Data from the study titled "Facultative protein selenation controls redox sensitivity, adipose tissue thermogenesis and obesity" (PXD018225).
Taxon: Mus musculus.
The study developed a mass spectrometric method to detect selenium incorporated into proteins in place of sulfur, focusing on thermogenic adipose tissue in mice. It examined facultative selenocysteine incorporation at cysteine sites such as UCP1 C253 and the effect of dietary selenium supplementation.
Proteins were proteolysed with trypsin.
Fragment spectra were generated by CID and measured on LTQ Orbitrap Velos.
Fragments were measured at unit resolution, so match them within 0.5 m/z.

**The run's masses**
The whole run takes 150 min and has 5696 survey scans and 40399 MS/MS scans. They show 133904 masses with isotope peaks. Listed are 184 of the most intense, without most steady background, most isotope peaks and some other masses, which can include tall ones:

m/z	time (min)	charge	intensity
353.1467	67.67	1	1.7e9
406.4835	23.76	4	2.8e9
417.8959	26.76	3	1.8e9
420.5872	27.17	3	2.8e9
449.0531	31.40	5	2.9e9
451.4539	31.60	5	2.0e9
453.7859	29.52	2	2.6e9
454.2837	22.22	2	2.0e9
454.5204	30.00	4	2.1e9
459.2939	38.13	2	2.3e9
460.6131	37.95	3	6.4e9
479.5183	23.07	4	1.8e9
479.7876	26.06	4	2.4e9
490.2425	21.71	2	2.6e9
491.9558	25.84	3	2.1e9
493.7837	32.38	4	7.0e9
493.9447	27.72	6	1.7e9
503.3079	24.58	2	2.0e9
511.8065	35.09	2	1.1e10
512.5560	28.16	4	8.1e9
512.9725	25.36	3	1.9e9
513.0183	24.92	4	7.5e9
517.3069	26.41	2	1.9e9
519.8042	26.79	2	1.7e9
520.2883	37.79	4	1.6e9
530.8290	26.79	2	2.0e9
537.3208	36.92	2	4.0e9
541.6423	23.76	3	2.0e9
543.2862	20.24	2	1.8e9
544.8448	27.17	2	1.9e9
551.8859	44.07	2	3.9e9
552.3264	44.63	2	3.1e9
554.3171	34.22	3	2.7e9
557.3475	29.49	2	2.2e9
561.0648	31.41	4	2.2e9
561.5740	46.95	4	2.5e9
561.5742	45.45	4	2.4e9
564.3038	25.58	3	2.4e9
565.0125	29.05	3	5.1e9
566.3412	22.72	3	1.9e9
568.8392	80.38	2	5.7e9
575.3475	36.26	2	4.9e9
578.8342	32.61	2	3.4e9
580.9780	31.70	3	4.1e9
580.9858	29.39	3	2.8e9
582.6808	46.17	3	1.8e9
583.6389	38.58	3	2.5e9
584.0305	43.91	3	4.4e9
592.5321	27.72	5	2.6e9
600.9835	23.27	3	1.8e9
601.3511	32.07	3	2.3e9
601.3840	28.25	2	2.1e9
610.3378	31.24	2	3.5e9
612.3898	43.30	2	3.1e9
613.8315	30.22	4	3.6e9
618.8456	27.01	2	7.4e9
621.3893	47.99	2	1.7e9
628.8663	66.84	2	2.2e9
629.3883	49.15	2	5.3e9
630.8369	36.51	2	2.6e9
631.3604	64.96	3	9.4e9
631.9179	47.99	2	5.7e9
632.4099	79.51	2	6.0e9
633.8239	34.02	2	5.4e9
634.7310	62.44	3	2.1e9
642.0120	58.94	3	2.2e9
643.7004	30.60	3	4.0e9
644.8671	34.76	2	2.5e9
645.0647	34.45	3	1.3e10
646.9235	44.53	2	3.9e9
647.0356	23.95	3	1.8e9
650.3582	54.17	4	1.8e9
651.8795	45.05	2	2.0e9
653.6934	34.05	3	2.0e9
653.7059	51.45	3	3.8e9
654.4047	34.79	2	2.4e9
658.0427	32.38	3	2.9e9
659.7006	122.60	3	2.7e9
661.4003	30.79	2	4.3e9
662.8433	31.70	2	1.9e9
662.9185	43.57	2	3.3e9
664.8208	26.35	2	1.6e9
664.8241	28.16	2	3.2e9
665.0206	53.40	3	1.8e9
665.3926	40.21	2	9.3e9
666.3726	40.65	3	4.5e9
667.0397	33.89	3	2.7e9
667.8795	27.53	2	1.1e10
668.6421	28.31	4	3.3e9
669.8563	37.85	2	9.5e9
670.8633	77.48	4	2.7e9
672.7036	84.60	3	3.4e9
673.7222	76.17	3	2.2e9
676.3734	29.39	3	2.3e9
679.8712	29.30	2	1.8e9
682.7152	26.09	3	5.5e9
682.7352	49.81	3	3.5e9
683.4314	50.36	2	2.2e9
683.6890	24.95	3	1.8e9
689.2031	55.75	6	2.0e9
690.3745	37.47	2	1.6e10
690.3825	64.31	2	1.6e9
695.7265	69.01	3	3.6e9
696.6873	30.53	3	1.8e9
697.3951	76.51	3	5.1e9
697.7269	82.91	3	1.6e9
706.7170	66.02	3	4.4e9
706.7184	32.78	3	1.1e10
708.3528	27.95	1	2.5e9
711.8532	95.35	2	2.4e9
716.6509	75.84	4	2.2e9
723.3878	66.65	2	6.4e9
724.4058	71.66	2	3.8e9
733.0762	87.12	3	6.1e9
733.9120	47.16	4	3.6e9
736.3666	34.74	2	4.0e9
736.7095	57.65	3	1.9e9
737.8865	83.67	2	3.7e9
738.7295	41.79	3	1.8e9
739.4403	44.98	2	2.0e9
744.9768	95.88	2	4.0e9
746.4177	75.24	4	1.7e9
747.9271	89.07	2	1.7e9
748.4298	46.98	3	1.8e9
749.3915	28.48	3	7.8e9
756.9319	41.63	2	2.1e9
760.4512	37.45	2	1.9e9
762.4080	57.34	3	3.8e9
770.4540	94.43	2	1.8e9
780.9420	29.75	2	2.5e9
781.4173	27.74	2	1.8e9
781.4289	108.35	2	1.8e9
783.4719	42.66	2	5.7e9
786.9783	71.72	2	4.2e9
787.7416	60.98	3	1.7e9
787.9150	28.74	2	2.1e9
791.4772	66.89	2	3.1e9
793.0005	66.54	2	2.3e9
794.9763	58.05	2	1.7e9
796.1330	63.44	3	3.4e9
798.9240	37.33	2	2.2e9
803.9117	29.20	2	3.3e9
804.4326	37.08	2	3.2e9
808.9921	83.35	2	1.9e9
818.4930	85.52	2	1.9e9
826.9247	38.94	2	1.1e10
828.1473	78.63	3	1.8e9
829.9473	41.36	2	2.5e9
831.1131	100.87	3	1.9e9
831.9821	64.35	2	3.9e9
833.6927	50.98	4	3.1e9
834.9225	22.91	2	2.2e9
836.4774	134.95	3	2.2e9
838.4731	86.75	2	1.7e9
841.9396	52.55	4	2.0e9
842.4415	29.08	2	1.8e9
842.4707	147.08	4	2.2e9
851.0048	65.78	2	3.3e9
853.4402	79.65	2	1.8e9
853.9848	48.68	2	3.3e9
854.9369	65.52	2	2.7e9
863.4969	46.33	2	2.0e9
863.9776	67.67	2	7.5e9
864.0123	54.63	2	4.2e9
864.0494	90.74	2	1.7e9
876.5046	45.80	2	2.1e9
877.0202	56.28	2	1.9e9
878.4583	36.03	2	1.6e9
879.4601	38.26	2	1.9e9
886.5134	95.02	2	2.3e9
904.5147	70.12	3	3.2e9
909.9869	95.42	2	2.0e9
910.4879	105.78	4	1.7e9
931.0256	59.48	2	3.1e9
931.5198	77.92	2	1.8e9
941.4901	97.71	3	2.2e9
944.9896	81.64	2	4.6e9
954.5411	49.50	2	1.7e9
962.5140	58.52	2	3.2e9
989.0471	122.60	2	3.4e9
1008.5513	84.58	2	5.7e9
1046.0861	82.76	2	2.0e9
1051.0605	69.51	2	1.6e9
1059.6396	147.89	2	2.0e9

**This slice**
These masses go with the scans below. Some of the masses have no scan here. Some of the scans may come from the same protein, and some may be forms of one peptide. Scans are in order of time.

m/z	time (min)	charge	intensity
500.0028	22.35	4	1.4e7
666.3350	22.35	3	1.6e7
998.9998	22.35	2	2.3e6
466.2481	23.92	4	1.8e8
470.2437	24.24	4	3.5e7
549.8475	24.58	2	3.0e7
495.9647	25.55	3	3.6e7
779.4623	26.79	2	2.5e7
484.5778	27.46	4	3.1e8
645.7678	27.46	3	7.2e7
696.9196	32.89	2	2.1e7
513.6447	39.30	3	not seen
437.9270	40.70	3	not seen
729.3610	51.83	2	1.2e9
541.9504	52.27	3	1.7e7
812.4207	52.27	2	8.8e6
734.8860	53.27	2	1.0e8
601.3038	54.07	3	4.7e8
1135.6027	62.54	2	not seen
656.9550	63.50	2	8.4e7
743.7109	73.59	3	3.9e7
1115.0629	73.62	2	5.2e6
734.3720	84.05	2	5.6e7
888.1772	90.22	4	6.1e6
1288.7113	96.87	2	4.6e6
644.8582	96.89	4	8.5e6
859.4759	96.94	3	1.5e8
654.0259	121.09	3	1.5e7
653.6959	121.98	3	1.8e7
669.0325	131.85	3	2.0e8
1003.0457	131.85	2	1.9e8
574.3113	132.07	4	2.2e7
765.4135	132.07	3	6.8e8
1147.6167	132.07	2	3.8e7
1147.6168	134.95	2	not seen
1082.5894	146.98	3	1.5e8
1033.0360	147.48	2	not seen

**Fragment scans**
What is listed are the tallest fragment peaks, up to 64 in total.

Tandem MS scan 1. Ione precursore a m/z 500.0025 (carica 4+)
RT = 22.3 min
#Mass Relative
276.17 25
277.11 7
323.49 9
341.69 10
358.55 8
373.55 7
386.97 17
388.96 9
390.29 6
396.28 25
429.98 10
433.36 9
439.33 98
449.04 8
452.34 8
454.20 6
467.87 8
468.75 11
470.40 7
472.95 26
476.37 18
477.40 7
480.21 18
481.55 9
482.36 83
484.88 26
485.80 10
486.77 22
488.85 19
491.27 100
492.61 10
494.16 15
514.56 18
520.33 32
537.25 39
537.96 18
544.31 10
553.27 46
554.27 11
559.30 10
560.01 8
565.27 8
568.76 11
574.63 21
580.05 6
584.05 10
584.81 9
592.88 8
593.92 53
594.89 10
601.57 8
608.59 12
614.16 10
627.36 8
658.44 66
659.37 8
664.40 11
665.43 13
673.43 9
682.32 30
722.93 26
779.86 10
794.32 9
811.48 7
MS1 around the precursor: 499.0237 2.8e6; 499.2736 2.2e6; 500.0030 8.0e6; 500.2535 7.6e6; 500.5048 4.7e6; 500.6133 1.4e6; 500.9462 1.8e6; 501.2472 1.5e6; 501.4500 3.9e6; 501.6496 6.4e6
Fragment matches: y2 = 276.17 | y3 = 439.33 | y4 = 553.27 | y5 = 682.32 | y6 = 811.48 | y10++ = 673.43 | b3 = 565.27 | b6++ = 472.95 | b8++ = 593.92 | b9++ = 658.44 | b10++ = 722.93 | b11++ = 779.86 | y6-NH3 = 794.32 | b7++ or a3 = 537.25 | y4 M+1 = 554.27
Best match: [TMT6plex]-VVHSYEELEENYTR
Chance of being right: 0.99
Not ruled out: none

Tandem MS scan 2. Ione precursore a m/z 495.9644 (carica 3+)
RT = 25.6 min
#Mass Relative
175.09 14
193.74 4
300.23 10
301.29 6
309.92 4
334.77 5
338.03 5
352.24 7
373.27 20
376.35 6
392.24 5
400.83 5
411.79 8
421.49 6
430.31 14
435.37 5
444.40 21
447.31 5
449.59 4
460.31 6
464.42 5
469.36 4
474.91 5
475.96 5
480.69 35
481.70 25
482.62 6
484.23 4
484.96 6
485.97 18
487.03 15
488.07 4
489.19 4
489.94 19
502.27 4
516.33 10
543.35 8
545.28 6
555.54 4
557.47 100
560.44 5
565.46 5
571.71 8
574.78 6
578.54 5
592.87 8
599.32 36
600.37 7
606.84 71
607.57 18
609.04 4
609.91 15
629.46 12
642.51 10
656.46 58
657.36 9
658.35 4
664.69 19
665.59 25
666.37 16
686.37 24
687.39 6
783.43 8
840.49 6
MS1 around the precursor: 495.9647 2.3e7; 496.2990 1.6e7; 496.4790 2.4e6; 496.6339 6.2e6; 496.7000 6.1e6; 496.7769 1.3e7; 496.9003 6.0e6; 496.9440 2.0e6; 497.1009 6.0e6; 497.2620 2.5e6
Fragment matches: y1 = 175.09 | y3 = 373.27 | y4 = 502.27 | y5 = 599.32 | y5++ = 300.23 | y6 = 686.37 | y7 = 783.43 | y8 = 840.49 | b5++ = 400.83 | b6++ = 444.40 | b8++ = 557.47 | b9++ = 606.84 | b10++ = 656.46 | y8-H2O++ = 411.79 | b2-NH3 = 516.33 | b3-NH3 = 629.46 | p-H2O+++ = 489.94 | y5 M+1 = 600.37 | y6 M+1 = 687.39
Best match: [TMT6plex]-RFIGPSPEVVR
Chance of being right: 0.99
Not ruled out: none

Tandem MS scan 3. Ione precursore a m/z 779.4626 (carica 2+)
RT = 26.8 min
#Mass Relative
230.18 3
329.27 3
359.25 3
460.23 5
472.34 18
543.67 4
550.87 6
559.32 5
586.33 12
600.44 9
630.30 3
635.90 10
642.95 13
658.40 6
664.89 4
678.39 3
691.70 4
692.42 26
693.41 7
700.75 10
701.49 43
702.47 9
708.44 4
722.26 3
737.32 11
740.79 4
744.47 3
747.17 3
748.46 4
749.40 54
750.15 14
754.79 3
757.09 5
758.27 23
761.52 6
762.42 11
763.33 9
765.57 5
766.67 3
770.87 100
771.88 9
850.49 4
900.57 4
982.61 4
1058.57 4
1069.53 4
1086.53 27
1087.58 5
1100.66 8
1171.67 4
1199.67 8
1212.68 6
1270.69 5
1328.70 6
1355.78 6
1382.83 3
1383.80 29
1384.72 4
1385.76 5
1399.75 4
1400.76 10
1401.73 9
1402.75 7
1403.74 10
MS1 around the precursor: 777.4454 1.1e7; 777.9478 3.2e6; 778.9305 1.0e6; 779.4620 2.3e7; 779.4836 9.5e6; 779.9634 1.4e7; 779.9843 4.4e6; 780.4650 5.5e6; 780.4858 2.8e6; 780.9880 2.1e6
Fragment matches: y3 = 359.25 | y4 = 472.34 | y6 = 658.40 | b1 = 329.27 | b2 = 460.23 | b3 = 559.32 | b4 = 630.30 | b5 = 744.47 | b6 = 900.57 | b8 = 1086.53 | b9 = 1199.67 | b9++ = 600.44 | b10 = 1270.69 | b10++ = 635.90 | b11 = 1383.80 | b11++ = 692.42 | y9-NH3 = 982.61 | y11-NH3 = 1212.68 | b8-NH3 = 1069.53 | a8 = 1058.57 | a9 = 1171.67 | a11 = 1355.78 | p-H2O++ = 770.87 | b8 M+1 = 1087.58 | b11 M+1 = 1384.72
Best match: [TMT6plex]-VMVANRGEIAIR
Chance of being right: 0.99
Not ruled out: none

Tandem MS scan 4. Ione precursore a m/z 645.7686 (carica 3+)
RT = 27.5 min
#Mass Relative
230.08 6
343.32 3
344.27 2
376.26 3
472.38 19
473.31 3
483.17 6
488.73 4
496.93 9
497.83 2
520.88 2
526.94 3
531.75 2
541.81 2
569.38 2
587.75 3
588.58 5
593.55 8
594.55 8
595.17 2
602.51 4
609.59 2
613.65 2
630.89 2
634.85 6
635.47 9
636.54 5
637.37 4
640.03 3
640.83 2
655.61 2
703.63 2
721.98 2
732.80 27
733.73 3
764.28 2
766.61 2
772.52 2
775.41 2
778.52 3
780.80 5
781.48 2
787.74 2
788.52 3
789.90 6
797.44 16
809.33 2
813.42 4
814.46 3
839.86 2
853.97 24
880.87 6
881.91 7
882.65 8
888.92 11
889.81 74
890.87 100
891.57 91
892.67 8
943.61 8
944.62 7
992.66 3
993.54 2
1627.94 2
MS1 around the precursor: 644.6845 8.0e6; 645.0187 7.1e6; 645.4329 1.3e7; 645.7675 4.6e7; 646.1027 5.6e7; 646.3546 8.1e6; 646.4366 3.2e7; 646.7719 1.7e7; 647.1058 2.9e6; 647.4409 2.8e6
Fragment matches: y1 = 376.26 | y4 = 943.61 | y6++ = 732.80 | y7++ = 797.44 | b1 = 343.32 | b3 = 635.47 | b4 = 992.66 | b4++ = 496.93 | b7++ = 780.80 | b2 or y4++ = 472.38 | p-H2O+++ = 640.03 | b4 M+1 = 993.54
Best match: [TMT6plex]-LEYK[TMT6plex]PIK[TMT6plex]K[TMT6plex]
Chance of being right: 0.99
Not ruled out: none

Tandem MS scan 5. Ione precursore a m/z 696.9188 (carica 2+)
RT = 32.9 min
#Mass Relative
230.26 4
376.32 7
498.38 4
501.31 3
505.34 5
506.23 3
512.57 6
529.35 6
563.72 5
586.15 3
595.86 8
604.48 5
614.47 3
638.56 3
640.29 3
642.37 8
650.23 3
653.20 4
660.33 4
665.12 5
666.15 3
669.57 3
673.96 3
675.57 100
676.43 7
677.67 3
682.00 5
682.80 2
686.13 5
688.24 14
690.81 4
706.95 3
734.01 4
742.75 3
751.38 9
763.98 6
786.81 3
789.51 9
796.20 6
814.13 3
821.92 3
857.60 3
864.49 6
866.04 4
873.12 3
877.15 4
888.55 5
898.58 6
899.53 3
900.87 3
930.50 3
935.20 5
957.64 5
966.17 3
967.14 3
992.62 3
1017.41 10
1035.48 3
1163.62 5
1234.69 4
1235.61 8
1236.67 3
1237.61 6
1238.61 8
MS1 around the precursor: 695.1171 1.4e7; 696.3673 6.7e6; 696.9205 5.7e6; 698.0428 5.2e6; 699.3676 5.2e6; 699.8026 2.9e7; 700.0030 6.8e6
Fragment matches: y1 = 376.32 | y2 = 505.34 | y3 = 604.48 | y4 = 751.38 | y5 = 864.49 | y7 = 992.62 | b4 = 529.35 | b5 = 642.37 | b6 = 789.51 | b7 = 888.55 | b8 = 1017.41 | p-H2O++ = 688.24
Best match: [TMT6plex]-GNGALFVEK[TMT6plex]
Chance of being right: 0.99
Not ruled out: none

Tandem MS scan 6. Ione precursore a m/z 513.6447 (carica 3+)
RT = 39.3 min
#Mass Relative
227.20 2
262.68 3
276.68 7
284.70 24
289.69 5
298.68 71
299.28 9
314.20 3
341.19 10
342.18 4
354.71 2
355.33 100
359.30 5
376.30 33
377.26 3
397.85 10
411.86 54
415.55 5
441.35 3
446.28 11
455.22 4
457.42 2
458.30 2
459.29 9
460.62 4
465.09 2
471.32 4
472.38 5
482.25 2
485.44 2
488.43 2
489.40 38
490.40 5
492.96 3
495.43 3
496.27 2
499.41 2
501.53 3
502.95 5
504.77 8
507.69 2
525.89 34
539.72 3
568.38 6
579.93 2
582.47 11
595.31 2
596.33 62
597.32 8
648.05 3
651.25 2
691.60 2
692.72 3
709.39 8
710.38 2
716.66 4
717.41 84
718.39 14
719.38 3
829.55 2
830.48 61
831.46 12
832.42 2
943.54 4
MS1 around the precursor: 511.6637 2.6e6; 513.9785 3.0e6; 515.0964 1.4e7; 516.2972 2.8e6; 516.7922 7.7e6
Fragment matches: y1 = 376.30 | y2 = 489.40 | y3 = 717.41 | y4 = 830.48 | y5 = 943.54 | b3 = 459.29 | b4 = 596.33 | b4++ = 298.68 | b5 = 709.39 | b5++ = 355.33 | b6++ = 411.86 | b7++ = 525.89 | y2-H2O = 471.32 | b2-NH3 = 341.19 | b3-H2O = 441.35 | b8++ or y7-H2O++ = 582.47 | y1 M+1 = 377.26 | y2 M+1 = 490.40 | b4 M+1 = 597.32 | b5 M+1 = 710.38 | y3 M+1 = 718.39 | y4 M+1 = 831.46
Best match: [TMT6plex]-AGTHILC[Nethylmaleimide]IK[TMT6plex]
Chance of being right: 0.99
Not ruled out: none

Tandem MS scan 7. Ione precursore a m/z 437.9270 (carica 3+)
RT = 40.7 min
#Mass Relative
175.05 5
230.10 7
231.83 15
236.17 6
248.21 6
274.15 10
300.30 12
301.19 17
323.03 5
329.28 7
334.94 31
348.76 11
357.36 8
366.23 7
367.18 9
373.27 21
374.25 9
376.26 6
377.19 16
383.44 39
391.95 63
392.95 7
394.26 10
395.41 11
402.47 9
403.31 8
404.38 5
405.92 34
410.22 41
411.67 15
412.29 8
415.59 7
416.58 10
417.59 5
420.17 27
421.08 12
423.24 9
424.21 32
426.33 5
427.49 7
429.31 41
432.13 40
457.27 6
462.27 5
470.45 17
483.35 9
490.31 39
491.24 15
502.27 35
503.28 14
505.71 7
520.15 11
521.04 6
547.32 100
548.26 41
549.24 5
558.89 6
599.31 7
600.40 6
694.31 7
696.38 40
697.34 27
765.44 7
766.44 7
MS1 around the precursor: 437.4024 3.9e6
Compared with scan 2, the neutral mass is about 174.11 Da lighter. The peaks in common include scan 2's y1, y3, y4, y5 and y5++. Shifted by that mass, divided by the ion's charge: scan 2's b6++ to 357.36 (b5++ here), b8++ to 470.45 (b7++ here).
Fragment matches: y1 = 175.05 | y2 = 274.15 | y3 = 373.27 | y4 = 502.27 | y5 = 599.31 | y5++ = 300.30 | y6++ = 334.94 | y7 = 765.44 | y7++ = 383.44 | y8++ = 411.67 | b1 = 377.19 | b2 = 490.31 | b3 = 547.32 | b5++ = 357.36 | b6++ = 405.92 | b7++ = 470.45 | a2 = 462.27 | p-H2O+++ = 432.13 | b2 M+1 = 491.24 | y4 M+1 = 503.28 | b3 M+1 = 548.26
Best match: [TMT6plex]-FIGPS[Dehydrated]PEVVR
Chance of being right: 0.90
Not ruled out: none

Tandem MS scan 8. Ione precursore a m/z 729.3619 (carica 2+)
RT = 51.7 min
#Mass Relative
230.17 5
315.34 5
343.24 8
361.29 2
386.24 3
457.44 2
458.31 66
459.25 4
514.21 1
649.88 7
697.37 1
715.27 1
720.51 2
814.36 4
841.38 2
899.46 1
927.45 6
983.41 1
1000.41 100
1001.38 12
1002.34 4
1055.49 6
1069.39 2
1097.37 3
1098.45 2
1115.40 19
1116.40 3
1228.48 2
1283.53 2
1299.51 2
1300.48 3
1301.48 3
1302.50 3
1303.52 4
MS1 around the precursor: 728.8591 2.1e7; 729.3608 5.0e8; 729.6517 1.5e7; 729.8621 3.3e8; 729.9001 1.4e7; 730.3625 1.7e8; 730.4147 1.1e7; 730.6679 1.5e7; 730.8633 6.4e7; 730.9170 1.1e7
Fragment matches: y7 = 1000.41 | y8 = 1115.40 | b1 = 343.24 | b2 = 458.31 | b5 = 814.36 | b6 = 927.45 | b7 = 1055.49 | b8 = 1283.53 | y2-NH3 = 386.24 | y3-NH3 = 514.21 | y5-H2O = 697.37 | y7-NH3 = 983.41 | y8-H2O = 1097.37 | a1 = 315.34 | p-H2O++ = 720.51 | b2 M+1 = 459.25 | y7 M+1 = 1001.38 | y8 M+1 = 1116.40
Best match: [TMT6plex]-IN[Deamidated]GC[Nethylmaleimide]AIQC[Nethylmaleimide]R
Chance of being right: 0.99
Not ruled out: none

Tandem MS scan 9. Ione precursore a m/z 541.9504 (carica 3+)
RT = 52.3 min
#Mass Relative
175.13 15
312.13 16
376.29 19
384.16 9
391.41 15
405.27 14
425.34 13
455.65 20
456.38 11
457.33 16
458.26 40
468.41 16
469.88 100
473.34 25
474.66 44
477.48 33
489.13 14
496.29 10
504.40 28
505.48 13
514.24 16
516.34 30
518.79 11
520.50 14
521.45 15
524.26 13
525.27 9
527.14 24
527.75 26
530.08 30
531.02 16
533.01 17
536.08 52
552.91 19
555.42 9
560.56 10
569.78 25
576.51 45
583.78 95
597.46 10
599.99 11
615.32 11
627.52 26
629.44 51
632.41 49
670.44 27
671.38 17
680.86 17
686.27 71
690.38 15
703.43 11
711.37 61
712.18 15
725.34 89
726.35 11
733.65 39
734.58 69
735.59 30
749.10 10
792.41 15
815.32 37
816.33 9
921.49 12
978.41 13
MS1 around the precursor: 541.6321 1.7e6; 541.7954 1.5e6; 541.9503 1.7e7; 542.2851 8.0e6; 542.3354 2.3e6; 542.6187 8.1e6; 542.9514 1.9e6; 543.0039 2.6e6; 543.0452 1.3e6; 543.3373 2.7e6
Fragment matches: y1 = 175.13 | y3 = 458.26 | y4 = 686.27 | y5 = 815.32 | y6 = 978.41 | b4++ = 405.27 | b5++ = 469.88 | b6++ = 583.78 | b7++ = 632.41 | b8++ = 725.34 | b2-NH3 = 516.34 | p-H2O+++ = 536.08 | y5 M+1 = 816.33
Best match: [TMT6plex]-RFLYEC[Nethylmaleimide]PWR
Chance of being right: 0.99
Not ruled out: none

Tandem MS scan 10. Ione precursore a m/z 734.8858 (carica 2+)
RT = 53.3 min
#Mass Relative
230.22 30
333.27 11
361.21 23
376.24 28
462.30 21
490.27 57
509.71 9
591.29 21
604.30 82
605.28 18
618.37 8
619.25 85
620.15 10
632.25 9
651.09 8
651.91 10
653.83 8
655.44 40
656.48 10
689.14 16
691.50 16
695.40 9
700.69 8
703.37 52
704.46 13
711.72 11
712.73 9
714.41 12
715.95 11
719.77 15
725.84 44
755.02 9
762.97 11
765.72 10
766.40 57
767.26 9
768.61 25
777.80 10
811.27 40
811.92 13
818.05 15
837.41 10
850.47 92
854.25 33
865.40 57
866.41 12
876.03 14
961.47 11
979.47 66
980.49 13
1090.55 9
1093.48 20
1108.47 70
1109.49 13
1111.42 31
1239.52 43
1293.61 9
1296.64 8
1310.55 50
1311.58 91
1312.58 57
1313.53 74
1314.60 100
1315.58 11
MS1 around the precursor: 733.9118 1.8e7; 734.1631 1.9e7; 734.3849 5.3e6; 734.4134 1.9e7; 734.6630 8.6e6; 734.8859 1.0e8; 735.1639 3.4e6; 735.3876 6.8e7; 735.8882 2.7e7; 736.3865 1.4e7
Fragment matches: y1 = 376.24 | y2 = 604.30 | y3 = 703.37 | y4 = 850.47 | y5 = 979.47 | y6 = 1108.47 | b1 = 361.21 | b2 = 490.27 | b3 = 619.25 | b4 = 766.40 | b5 = 865.40 | b6 = 1093.48 | y5-H2O = 961.47 | y6-H2O = 1090.55 | a1 = 333.27 | a2 = 462.30 | a3 = 591.29 | a5 = 837.41 | p-H2O++ = 725.84 | y2 M+1 = 605.28 | b3 M+1 = 620.15 | y3 M+1 = 704.46 | b4 M+1 = 767.26 | b5 M+1 = 866.41 | y5 M+1 = 980.49 | y6 M+1 = 1109.49
Best match: [TMT6plex]-MEEFVC[Nethylmaleimide]K[TMT6plex]
Chance of being right: 0.99
Not ruled out: none

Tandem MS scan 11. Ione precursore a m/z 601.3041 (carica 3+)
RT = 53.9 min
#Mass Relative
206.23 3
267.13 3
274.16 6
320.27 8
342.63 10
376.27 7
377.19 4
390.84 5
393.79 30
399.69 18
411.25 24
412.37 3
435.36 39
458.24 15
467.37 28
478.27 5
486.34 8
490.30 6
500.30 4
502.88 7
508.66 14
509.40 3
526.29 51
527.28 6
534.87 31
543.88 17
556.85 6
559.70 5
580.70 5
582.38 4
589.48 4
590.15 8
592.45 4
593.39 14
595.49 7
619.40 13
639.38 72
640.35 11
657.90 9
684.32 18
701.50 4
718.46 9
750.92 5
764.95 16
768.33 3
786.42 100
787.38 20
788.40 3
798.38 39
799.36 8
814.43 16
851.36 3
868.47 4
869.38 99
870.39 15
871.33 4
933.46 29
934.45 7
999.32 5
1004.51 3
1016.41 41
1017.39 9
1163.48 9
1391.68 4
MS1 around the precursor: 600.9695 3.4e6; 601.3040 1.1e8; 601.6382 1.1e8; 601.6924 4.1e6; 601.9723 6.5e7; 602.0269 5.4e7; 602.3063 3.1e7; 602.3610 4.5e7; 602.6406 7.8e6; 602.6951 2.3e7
Fragment matches: y2 = 274.16 | y3 = 411.25 | y3++ = 206.23 | y4 = 526.29 | y5 = 639.38 | y5++ = 320.27 | y6 = 786.42 | y6++ = 393.79 | y7 = 933.46 | y7++ = 467.37 | y8 = 1004.51 | y8++ = 502.88 | y9++ = 559.70 | b1 = 458.24 | b3 = 684.32 | b3++ = 342.63 | b4 = 798.38 | b4++ = 399.69 | b5 = 869.38 | b5++ = 435.36 | b6 = 1016.41 | b6++ = 508.66 | b7 = 1163.48 | b7++ = 582.38 | b9 = 1391.68 | b10++ = 764.95 | b11++ = 814.43 | b5-H2O = 851.36 | y3 M+1 = 412.37 | y5 M+1 = 640.35 | y6 M+1 = 787.38 | b4 M+1 = 799.36 | b5 M+1 = 870.39 | y7 M+1 = 934.45 | b6 M+1 = 1017.39
Best match: [TMT6plex]-C[Nethylmaleimide]PENAFFLDHVR
Chance of being right: 0.99
Not ruled out: none

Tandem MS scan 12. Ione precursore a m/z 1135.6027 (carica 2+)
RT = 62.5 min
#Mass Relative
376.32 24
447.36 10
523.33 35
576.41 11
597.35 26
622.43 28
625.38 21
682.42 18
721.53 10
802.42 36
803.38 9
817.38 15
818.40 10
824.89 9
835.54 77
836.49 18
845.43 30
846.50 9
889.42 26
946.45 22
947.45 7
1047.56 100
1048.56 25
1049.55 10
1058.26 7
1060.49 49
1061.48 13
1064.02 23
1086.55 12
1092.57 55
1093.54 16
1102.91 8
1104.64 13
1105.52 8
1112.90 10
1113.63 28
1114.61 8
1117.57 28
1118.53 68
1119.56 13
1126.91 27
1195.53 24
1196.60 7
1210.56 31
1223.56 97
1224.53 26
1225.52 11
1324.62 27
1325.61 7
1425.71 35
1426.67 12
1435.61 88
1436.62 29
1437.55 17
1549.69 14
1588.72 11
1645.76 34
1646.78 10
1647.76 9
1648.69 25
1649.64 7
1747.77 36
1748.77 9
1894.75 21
Fragment matches: y1 = 376.32 | y2 = 523.33 | y3 = 622.43 | y4 = 721.53 | y5 = 835.54 | y7 = 1047.56 | y8 = 1210.56 | y9 = 1324.62 | y10 = 1425.71 | y11 = 1588.72 | y12 = 1645.76 | b5 = 625.38 | b6 = 682.42 | b7 = 845.43 | b8 = 946.45 | b9 = 1060.49 | b10 = 1223.56 | b12 = 1435.61 | b13 = 1549.69 | b14 = 1648.69 | b15 = 1747.77 | b16 = 1894.75 | a5 = 597.35 | a10 = 1195.53 | a7 or y5-H2O = 817.38 | y5 M+1 = 836.49 | b7 M+1 = 846.50 | b8 M+1 = 947.45 | y7 M+1 = 1048.56 | b9 M+1 = 1061.48 | b10 M+1 = 1224.53 | y9 M+1 = 1325.61 | y10 M+1 = 1426.67 | b12 M+1 = 1436.62 | y12 M+1 = 1646.78 | b14 M+1 = 1649.64 | b15 M+1 = 1748.77
Best match: [TMT6plex]-GAN[Ammonia-loss]AVGYTNYPDNVVFK[TMT6plex]
Chance of being right: 0.70
Not ruled out: other - 0.30

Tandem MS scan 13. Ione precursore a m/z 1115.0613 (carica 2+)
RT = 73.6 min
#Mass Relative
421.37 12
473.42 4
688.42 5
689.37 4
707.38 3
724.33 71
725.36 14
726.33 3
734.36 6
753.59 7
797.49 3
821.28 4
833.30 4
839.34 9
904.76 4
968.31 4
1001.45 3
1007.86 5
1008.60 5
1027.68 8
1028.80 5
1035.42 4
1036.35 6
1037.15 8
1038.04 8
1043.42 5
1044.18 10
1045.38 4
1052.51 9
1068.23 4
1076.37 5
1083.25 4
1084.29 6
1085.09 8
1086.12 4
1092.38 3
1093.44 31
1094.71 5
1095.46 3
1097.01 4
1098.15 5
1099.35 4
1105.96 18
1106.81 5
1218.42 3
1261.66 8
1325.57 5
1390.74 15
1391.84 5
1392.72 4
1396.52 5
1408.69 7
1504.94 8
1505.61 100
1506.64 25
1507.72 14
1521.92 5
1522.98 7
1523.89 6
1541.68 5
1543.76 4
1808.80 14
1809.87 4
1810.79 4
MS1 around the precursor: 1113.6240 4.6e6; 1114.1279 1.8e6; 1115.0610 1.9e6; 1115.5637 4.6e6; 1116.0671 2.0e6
Fragment matches: y3 = 421.37 | y6 = 724.33 | y7 = 839.34 | y8 = 968.31 | y9 = 1325.57 | b3 = 734.36 | b4 = 833.30 | b6 = 1261.66 | b7 = 1390.74 | b8 = 1505.61 | b11 = 1808.80 | y6-NH3 = 707.38 | y7-H2O = 821.28 | p-H2O++ = 1105.96 | y6 M+1 = 725.36 | b7 M+1 = 1391.84 | b8 M+1 = 1506.64 | b11 M+1 = 1809.87
Best match: [TMT6plex]-FC[Nethylmaleimide]EVAK[TMT6plex]EN[Deamidated]GMDVFR
Chance of being right: 0.98
Not ruled out: none

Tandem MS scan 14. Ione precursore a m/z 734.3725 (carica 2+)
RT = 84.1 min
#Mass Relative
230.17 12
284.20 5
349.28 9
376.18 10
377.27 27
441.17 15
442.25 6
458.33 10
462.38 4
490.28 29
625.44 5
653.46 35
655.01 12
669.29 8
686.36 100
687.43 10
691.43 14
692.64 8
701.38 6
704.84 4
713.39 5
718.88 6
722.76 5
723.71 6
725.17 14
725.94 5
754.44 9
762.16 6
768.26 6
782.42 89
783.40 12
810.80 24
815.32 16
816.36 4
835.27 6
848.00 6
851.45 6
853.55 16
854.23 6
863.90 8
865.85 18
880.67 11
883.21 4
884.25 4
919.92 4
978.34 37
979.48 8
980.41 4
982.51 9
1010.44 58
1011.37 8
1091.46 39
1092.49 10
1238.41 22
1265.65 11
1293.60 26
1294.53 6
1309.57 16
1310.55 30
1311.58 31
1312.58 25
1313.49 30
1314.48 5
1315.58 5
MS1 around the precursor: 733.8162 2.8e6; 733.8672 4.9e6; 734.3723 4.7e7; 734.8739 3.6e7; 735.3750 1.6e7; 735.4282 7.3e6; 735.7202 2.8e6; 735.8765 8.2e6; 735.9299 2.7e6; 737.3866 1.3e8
Relative to scan 9, this peptide measures about 156.10 Da lighter. Shared peaks include scan 9's y3, y4, y5 and y6.
Fragment matches: y3 = 458.33 | y4 = 686.36 | y5 = 815.32 | y6 = 978.34 | y7 = 1091.46 | b1 = 377.27 | b2 = 490.28 | b3 = 653.46 | b4 = 782.42 | b5 = 1010.44 | b7 = 1293.60 | y3-NH3 = 441.17 | y4-NH3 = 669.29 | a1 = 349.28 | a2 = 462.38 | a3 = 625.44 | a4 = 754.44 | a5 = 982.51 | a7 = 1265.65 | p-H2O++ = 725.17 | y3-NH3 M+1 = 442.25 | y4 M+1 = 687.43 | b4 M+1 = 783.40 | y5 M+1 = 816.36 | y6 M+1 = 979.48 | b5 M+1 = 1011.37 | y7 M+1 = 1092.49 | b7 M+1 = 1294.53
Best match: [TMT6plex]-FLYEC[Nethylmaleimide]PWR
Chance of being right: 0.99
Not ruled out: none

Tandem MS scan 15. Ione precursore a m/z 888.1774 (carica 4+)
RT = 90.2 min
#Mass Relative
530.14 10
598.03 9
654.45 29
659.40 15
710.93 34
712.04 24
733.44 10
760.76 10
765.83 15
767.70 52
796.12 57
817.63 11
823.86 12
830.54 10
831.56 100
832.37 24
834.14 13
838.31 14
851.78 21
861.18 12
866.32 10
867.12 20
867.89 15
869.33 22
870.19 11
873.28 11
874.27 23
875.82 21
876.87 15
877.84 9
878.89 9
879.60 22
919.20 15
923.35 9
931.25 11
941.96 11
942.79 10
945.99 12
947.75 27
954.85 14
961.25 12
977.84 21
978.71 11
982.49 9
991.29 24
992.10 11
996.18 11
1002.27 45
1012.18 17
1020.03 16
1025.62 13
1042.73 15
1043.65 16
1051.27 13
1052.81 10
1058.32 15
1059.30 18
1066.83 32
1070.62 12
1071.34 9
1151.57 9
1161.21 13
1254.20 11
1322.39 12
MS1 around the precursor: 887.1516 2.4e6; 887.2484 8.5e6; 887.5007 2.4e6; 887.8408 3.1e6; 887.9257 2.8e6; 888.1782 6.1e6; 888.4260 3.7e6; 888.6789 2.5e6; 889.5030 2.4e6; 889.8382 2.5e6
Fragment matches: y11++ = 941.96 | y12++ = 977.84 | b12++ = 834.14 | b14++ = 1012.18
Best match: [TMT6plex]-ETM[Oxidation]C[Nethylmaleimide]SSMNPIMAQC[Nethylmaleimide]FDK[TMT6plex]SELSDK[TMT6plex] at M+1
Chance of being right: 0.20
Not ruled out: [TMT6plex]-ETMC[Nethylmaleimide]SSM[Oxidation]NPIMAQC[Nethylmaleimide]FDK[TMT6plex]SELSDK[TMT6plex] at M+1 - 0.10; [TMT6plex]-ETMC[Nethylmaleimide]SSMNPIM[Oxidation]AQC[Nethylmaleimide]FDK[TMT6plex]SELSDK[TMT6plex] at M+1 - 0.05; other - 0.65

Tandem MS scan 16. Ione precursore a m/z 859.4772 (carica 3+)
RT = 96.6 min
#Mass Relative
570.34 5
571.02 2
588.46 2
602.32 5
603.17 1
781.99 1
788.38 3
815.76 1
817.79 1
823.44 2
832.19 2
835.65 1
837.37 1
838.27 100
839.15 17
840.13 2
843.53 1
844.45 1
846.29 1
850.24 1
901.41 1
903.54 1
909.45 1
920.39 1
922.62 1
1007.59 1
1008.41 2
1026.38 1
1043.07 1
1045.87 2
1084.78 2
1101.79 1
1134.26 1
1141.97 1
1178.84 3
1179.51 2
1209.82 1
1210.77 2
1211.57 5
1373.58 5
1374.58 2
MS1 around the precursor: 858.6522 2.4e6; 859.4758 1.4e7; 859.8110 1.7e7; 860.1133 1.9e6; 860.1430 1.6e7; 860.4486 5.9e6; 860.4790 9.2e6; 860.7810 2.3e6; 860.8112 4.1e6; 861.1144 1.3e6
Fragment matches: y12 = 1373.58 | y7-NH3 = 788.38 | y12 M+1 = 1374.58
Best match: [TMT6plex]-DM[Oxidation]AGLLK[TMT6plex]PAAC[Nethylmaleimide]TMLVSSLR
Chance of being right: 0.90
Not ruled out: none

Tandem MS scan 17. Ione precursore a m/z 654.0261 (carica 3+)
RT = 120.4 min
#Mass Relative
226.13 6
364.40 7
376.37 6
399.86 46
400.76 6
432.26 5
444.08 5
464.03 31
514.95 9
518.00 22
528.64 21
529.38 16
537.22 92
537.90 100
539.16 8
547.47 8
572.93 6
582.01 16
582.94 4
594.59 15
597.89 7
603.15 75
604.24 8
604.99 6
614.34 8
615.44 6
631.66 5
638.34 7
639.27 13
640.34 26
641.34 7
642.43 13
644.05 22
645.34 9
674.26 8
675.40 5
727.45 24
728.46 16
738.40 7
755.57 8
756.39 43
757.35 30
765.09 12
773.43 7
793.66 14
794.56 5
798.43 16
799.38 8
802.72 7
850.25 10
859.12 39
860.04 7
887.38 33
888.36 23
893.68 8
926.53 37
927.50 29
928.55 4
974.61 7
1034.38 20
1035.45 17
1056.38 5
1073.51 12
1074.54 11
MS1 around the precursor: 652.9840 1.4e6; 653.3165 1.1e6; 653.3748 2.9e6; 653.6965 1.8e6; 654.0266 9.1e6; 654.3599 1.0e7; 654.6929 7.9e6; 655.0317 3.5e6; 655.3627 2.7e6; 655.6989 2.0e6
Fragment matches: y4 = 432.26 | y5 = 529.38 | y7 = 756.39 | y8 = 887.38 | y9 = 1034.38 | y9++ = 518.00 | y10++ = 582.01 | b4 = 614.34 | b5 = 727.45 | b6 = 798.43 | b6++ = 399.86 | b7 = 926.53 | b8 = 1073.51 | b8++ = 537.22 | b9++ = 603.15 | b12++ = 765.09 | b13++ = 793.66 | b14++ = 850.25 | b15++ = 893.68 | y6-H2O = 639.27 | y6-NH3 = 640.34 | y7-H2O = 738.40 | y6-NH3 M+1 = 641.34 | b6 M+1 = 799.38 | y8 M+1 = 888.36
Best match: [TMT6plex]-IVGDLAQFMVQN[Ammonia-loss]GLSR
Chance of being right: 0.60
Not ruled out: [TMT6plex]-IVGDLAQFMVQ[Ammonia-loss]NGLSR - 0.10; other - 0.30

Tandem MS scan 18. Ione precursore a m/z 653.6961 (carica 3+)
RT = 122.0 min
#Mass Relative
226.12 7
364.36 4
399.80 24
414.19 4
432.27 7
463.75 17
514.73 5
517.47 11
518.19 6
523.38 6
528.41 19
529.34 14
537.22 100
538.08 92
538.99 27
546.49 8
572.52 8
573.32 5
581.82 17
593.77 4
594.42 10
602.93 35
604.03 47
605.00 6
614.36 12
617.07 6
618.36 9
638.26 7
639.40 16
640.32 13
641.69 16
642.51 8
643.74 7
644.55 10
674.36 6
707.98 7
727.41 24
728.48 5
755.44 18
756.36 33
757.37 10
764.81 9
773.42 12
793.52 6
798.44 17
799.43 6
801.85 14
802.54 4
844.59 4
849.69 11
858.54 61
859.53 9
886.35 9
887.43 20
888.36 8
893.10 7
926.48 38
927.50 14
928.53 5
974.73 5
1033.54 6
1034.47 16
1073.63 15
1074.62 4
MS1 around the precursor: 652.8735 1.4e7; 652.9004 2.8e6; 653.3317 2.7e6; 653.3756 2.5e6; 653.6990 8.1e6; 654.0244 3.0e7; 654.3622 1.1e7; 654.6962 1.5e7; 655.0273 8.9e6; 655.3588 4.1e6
Fragment matches: -
Best match: unidentified

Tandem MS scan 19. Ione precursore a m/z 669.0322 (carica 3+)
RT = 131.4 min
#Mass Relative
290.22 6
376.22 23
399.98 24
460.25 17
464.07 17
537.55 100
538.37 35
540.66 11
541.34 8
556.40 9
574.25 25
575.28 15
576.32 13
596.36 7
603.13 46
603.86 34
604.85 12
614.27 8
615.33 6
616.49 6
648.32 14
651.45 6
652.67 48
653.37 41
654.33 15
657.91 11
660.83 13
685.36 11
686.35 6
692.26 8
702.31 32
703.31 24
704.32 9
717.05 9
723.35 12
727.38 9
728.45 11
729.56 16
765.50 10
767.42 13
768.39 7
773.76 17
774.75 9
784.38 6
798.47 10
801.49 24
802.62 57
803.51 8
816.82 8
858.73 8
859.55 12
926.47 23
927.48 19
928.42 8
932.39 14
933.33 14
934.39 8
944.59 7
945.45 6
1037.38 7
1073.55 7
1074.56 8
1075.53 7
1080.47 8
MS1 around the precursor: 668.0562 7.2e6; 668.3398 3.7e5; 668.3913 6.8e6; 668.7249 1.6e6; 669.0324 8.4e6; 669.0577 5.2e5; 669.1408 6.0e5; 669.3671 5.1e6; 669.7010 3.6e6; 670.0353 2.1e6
Fragment matches: y2 = 290.22 | y4 = 460.25 | y5 = 574.25 | y6 = 702.31 | y7 = 801.49 | y8 = 932.39 | b4 = 614.27 | b5 = 727.38 | b6 = 798.47 | b7 = 926.47 | b8 = 1073.55 | b8++ = 537.55 | b9++ = 603.13 | b10++ = 652.67 | b14++ = 858.73 | y7-NH3 = 784.38 | b4-H2O = 596.36
Best match: [TMT6plex]-IVGDLAQFMVQNGLS[Formyl]R
Chance of being right: 0.85
Not ruled out: other - 0.15

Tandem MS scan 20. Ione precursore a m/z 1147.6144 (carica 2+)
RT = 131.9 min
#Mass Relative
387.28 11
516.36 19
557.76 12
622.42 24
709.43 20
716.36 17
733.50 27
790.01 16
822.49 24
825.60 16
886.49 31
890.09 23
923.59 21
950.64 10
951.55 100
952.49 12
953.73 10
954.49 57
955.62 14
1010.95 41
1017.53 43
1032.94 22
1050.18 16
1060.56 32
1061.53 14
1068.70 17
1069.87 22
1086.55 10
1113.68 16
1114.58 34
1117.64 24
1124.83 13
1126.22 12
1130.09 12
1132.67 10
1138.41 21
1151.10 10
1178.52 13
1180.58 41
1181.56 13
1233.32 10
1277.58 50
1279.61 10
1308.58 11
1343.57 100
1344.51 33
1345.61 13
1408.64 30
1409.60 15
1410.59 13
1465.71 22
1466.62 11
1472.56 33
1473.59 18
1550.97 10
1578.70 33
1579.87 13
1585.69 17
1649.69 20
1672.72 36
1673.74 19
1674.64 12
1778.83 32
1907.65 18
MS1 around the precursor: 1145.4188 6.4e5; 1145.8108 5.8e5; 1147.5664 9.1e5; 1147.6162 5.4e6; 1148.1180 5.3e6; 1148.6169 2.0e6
Fragment matches: y3 = 387.28 | y4 = 516.36 | y6 = 716.36 | y8 = 886.49 | y9 = 1017.53 | y10 = 1180.58 | y11 = 1343.57 | y12 = 1472.56 | y13 = 1585.69 | y14 = 1672.72 | b3 = 622.42 | b4 = 709.43 | b5 = 822.49 | b6 = 951.55 | b7 = 1114.58 | b8 = 1277.58 | b9 = 1408.64 | b10 = 1465.71 | b10++ = 733.50 | b11 = 1578.70 | b11++ = 790.01 | b12 = 1649.69 | b12++ = 825.60 | b13 = 1778.83 | b13++ = 890.09 | b14++ = 954.49 | b15++ = 1010.95 | b16++ = 1060.56 | a6 = 923.59 | a7 = 1086.55 | p-H2O++ = 1138.41 | b6 M+1 = 952.49 | y10 M+1 = 1181.56 | y11 M+1 = 1344.51 | b9 M+1 = 1409.60 | b10 M+1 = 1466.62 | y12 M+1 = 1473.59 | b11 M+1 = 1579.87 | y14 M+1 = 1673.74
Best match: TK[TMT6plex]YSLEYYMGLAEELVR
Chance of being right: 0.85
Not ruled out: other - 0.15

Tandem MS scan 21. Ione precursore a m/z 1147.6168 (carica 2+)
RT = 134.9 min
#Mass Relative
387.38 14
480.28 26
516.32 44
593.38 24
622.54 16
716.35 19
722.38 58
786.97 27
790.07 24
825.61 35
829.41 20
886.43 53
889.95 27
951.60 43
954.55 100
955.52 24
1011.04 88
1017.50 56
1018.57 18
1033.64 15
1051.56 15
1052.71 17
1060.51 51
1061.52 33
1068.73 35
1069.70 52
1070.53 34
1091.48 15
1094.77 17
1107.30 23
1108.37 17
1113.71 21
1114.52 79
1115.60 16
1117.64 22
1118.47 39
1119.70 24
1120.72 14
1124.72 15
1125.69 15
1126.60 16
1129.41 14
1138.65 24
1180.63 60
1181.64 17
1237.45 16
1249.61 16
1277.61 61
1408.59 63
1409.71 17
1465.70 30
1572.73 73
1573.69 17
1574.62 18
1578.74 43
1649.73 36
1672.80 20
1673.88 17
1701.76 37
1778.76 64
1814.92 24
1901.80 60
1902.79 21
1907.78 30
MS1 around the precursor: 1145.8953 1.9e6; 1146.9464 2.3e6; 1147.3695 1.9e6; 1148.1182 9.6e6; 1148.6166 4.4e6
Same precursor as scan 20, but 3 min later. The peaks in common include that scan's b16++, y3, y4, y6, y8, y9, y10 and y14.
Fragment matches: y3 = 387.38 | y4 = 516.32 | y6 = 716.35 | y7 = 829.41 | y8 = 886.43 | y9 = 1017.50 | y10 = 1180.63 | y14 = 1672.80 | b6 = 951.60 | b7 = 1114.52 | b8 = 1277.61 | b9 = 1408.59 | b10 = 1465.70 | b11 = 1578.74 | b11++ = 790.07 | b12 = 1649.73 | b12++ = 825.61 | b13 = 1778.76 | b13++ = 889.95 | b14 = 1907.78 | b14++ = 954.55 | b15++ = 1011.04 | b16++ = 1060.51 | a8 = 1249.61 | p-H2O++ = 1138.65 | y9 M+1 = 1018.57 | b7 M+1 = 1115.60 | y10 M+1 = 1181.64 | b9 M+1 = 1409.71 | y14 M+1 = 1673.88
Best match: TK[TMT6plex]YSLEYYMGLAEELVR
Chance of being right: 0.90
Not ruled out: none

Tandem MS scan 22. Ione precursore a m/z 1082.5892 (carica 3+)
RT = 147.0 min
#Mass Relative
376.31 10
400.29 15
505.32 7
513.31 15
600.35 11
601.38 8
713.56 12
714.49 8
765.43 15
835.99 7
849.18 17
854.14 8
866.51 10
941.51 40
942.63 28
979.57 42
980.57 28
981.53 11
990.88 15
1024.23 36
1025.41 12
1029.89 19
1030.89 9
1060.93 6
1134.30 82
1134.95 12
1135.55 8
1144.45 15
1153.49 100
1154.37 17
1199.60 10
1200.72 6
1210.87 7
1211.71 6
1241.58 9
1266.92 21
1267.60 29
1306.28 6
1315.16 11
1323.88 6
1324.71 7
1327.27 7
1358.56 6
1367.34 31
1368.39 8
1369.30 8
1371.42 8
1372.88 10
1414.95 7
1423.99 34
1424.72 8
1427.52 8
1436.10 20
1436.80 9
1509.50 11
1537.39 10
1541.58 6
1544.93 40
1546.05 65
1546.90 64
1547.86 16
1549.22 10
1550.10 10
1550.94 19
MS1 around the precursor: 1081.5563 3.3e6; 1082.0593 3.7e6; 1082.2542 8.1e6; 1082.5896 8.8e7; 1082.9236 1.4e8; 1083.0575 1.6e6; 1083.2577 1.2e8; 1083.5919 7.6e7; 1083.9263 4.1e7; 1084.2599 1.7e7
Fragment matches: y1 = 376.31 | y2 = 505.32 | y4 = 765.43 | y5 = 866.51 | y6 = 979.57 | y15++ = 1024.23 | y17++ = 1153.49 | y18++ = 1210.87 | y19++ = 1267.60 | y20++ = 1323.88 | y21++ = 1367.34 | y22++ = 1423.99 | b2 = 400.29 | b3 = 513.31 | b5 = 713.56 | b7 = 941.51 | b9 = 1199.60 | b12++ = 849.18 | b15++ = 990.88 | b18++ = 1134.30 | b20++ = 1241.58 | b22++ = 1371.42 | b23++ = 1436.10 | b4 or y3-H2O = 600.35 | b7 M+1 = 942.63 | y6 M+1 = 980.57 | b9 M+1 = 1200.72
Best match: [TMT6plex]-GIISILDEEC[Nethylmaleimide]LRPGEATDLTFLEK[TMT6plex]
Chance of being right: 0.99
Not ruled out: none

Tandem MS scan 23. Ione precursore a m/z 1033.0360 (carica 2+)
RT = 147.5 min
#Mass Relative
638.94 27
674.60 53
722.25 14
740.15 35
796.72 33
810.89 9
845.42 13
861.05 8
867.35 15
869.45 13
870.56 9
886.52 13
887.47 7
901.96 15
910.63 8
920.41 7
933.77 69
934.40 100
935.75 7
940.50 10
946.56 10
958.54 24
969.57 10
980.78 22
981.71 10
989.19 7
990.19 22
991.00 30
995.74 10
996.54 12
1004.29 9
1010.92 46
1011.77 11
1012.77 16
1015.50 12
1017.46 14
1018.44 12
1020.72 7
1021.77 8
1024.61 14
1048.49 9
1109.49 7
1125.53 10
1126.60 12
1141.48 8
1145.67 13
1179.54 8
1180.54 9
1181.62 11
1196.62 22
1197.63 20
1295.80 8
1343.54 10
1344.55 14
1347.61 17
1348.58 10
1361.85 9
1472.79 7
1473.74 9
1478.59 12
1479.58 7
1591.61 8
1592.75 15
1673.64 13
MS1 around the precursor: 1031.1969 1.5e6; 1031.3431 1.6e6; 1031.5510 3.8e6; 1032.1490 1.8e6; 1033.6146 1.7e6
Compared with scan 20, the neutral mass is about 229.16 Da lighter. Recurring here: that scan's y8, y9, y10, y11 and y12. Shifted by that mass: scan 20's b6 to 722.25 (b4 here), b8 to 1048.49 (b6 here), b9 to 1179.54 (b7 here).
Fragment matches: y8 = 886.52 | y9 = 1017.46 | y10 = 1180.54 | y11 = 1343.54 | y12 = 1472.79 | b4 = 722.25 | b6 = 1048.49 | b7 = 1179.54 | y8-NH3 = 869.45 | b5-H2O = 867.35 | a6 = 1020.72 | y8-NH3 M+1 = 870.56 | y8 M+1 = 887.47
Best match: [TMT6plex]-YSLEYYMGLAEELVR
Chance of being right: 0.90
Not ruled out: none

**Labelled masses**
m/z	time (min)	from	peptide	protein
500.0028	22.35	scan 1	[TMT6plex]-VVHSYEELEENYTR	Pc
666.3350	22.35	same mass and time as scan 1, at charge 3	[TMT6plex]-VVHSYEELEENYTR	Pc
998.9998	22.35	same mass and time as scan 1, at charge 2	[TMT6plex]-VVHSYEELEENYTR	Pc
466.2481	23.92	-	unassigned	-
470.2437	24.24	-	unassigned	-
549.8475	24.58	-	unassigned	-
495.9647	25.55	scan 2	[TMT6plex]-RFIGPSPEVVR	Pc
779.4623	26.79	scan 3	[TMT6plex]-VMVANRGEIAIR	Pc
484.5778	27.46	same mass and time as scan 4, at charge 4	[TMT6plex]-LEYK[TMT6plex]PIK[TMT6plex]K[TMT6plex]	Pc
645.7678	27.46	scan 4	[TMT6plex]-LEYK[TMT6plex]PIK[TMT6plex]K[TMT6plex]	Pc
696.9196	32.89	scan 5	[TMT6plex]-GNGALFVEK[TMT6plex]	Pc
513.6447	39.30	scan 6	[TMT6plex]-AGTHILC[Nethylmaleimide]IK[TMT6plex]	Pc
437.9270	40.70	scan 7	[TMT6plex]-FIGPS[Dehydrated]PEVVR	Pc
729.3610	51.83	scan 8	[TMT6plex]-IN[Deamidated]GC[Nethylmaleimide]AIQC[Nethylmaleimide]R	Pc
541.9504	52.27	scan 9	[TMT6plex]-RFLYEC[Nethylmaleimide]PWR	Pc
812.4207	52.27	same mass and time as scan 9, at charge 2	[TMT6plex]-RFLYEC[Nethylmaleimide]PWR	Pc
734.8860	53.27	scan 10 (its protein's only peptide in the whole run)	[TMT6plex]-MEEFVC[Nethylmaleimide]K[TMT6plex]	Adipor2 (rests on one peptide)
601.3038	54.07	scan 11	[TMT6plex]-C[Nethylmaleimide]PENAFFLDHVR	Myo1c
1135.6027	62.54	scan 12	[TMT6plex]-GAN[Ammonia-loss]AVGYTNYPDNVVFK[TMT6plex] (uncertain)	Pc, if the peptide is right
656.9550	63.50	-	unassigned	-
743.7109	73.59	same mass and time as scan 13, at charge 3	[TMT6plex]-FC[Nethylmaleimide]EVAK[TMT6plex]EN[Deamidated]GMDVFR	Pc
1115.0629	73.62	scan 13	[TMT6plex]-FC[Nethylmaleimide]EVAK[TMT6plex]EN[Deamidated]GMDVFR	Pc
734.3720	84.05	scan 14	[TMT6plex]-FLYEC[Nethylmaleimide]PWR	Pc
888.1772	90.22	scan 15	[TMT6plex]-ETM[Oxidation]C[Nethylmaleimide]SSMNPIMAQC[Nethylmaleimide]FDK[TMT6plex]SELSDK[TMT6plex] at M+1 (only a guess)	Myo1c, if the peptide is right
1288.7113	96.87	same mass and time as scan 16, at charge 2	[TMT6plex]-DM[Oxidation]AGLLK[TMT6plex]PAAC[Nethylmaleimide]TMLVSSLR	Pc
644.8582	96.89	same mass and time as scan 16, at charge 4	[TMT6plex]-DM[Oxidation]AGLLK[TMT6plex]PAAC[Nethylmaleimide]TMLVSSLR	Pc
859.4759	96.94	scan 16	[TMT6plex]-DM[Oxidation]AGLLK[TMT6plex]PAAC[Nethylmaleimide]TMLVSSLR	Pc
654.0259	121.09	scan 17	[TMT6plex]-IVGDLAQFMVQN[Ammonia-loss]GLSR (uncertain)	Pc, if the peptide is right
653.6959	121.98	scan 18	unassigned	-
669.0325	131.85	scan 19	[TMT6plex]-IVGDLAQFMVQNGLS[Formyl]R	Pc
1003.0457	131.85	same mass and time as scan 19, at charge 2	[TMT6plex]-IVGDLAQFMVQNGLS[Formyl]R	Pc
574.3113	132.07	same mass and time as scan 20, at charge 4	TK[TMT6plex]YSLEYYMGLAEELVR	Pc
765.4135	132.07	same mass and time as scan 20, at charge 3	TK[TMT6plex]YSLEYYMGLAEELVR	Pc
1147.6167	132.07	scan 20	TK[TMT6plex]YSLEYYMGLAEELVR	Pc
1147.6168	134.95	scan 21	TK[TMT6plex]YSLEYYMGLAEELVR	Pc
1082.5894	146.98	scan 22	[TMT6plex]-GIISILDEEC[Nethylmaleimide]LRPGEATDLTFLEK[TMT6plex]	Myo1c
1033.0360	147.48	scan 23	[TMT6plex]-YSLEYYMGLAEELVR	Pc

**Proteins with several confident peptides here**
- Scans 1, 2, 3, 4, 5, 6, 7, 8, 9, 13, 14, 16, 19, 20, 21 and 23: 15 peptides of Pyruvate carboxylase, mitochondrial (Pc, Q05920). These scans cover residues 32-51, 137-147, 206-219, 229-237, 369-377, 617-625, 662-675, 716-760 and 913-928 of its 1178 residues. Scans 12 and 17 may belong here too.
- Scans 11 and 22: 2 peptides of Unconventional myosin-Ic (Myo1c, Q9WTI7). These scans cover residues 489-512 and 802-813 of its 1063 residues. Scan 15 may belong here too.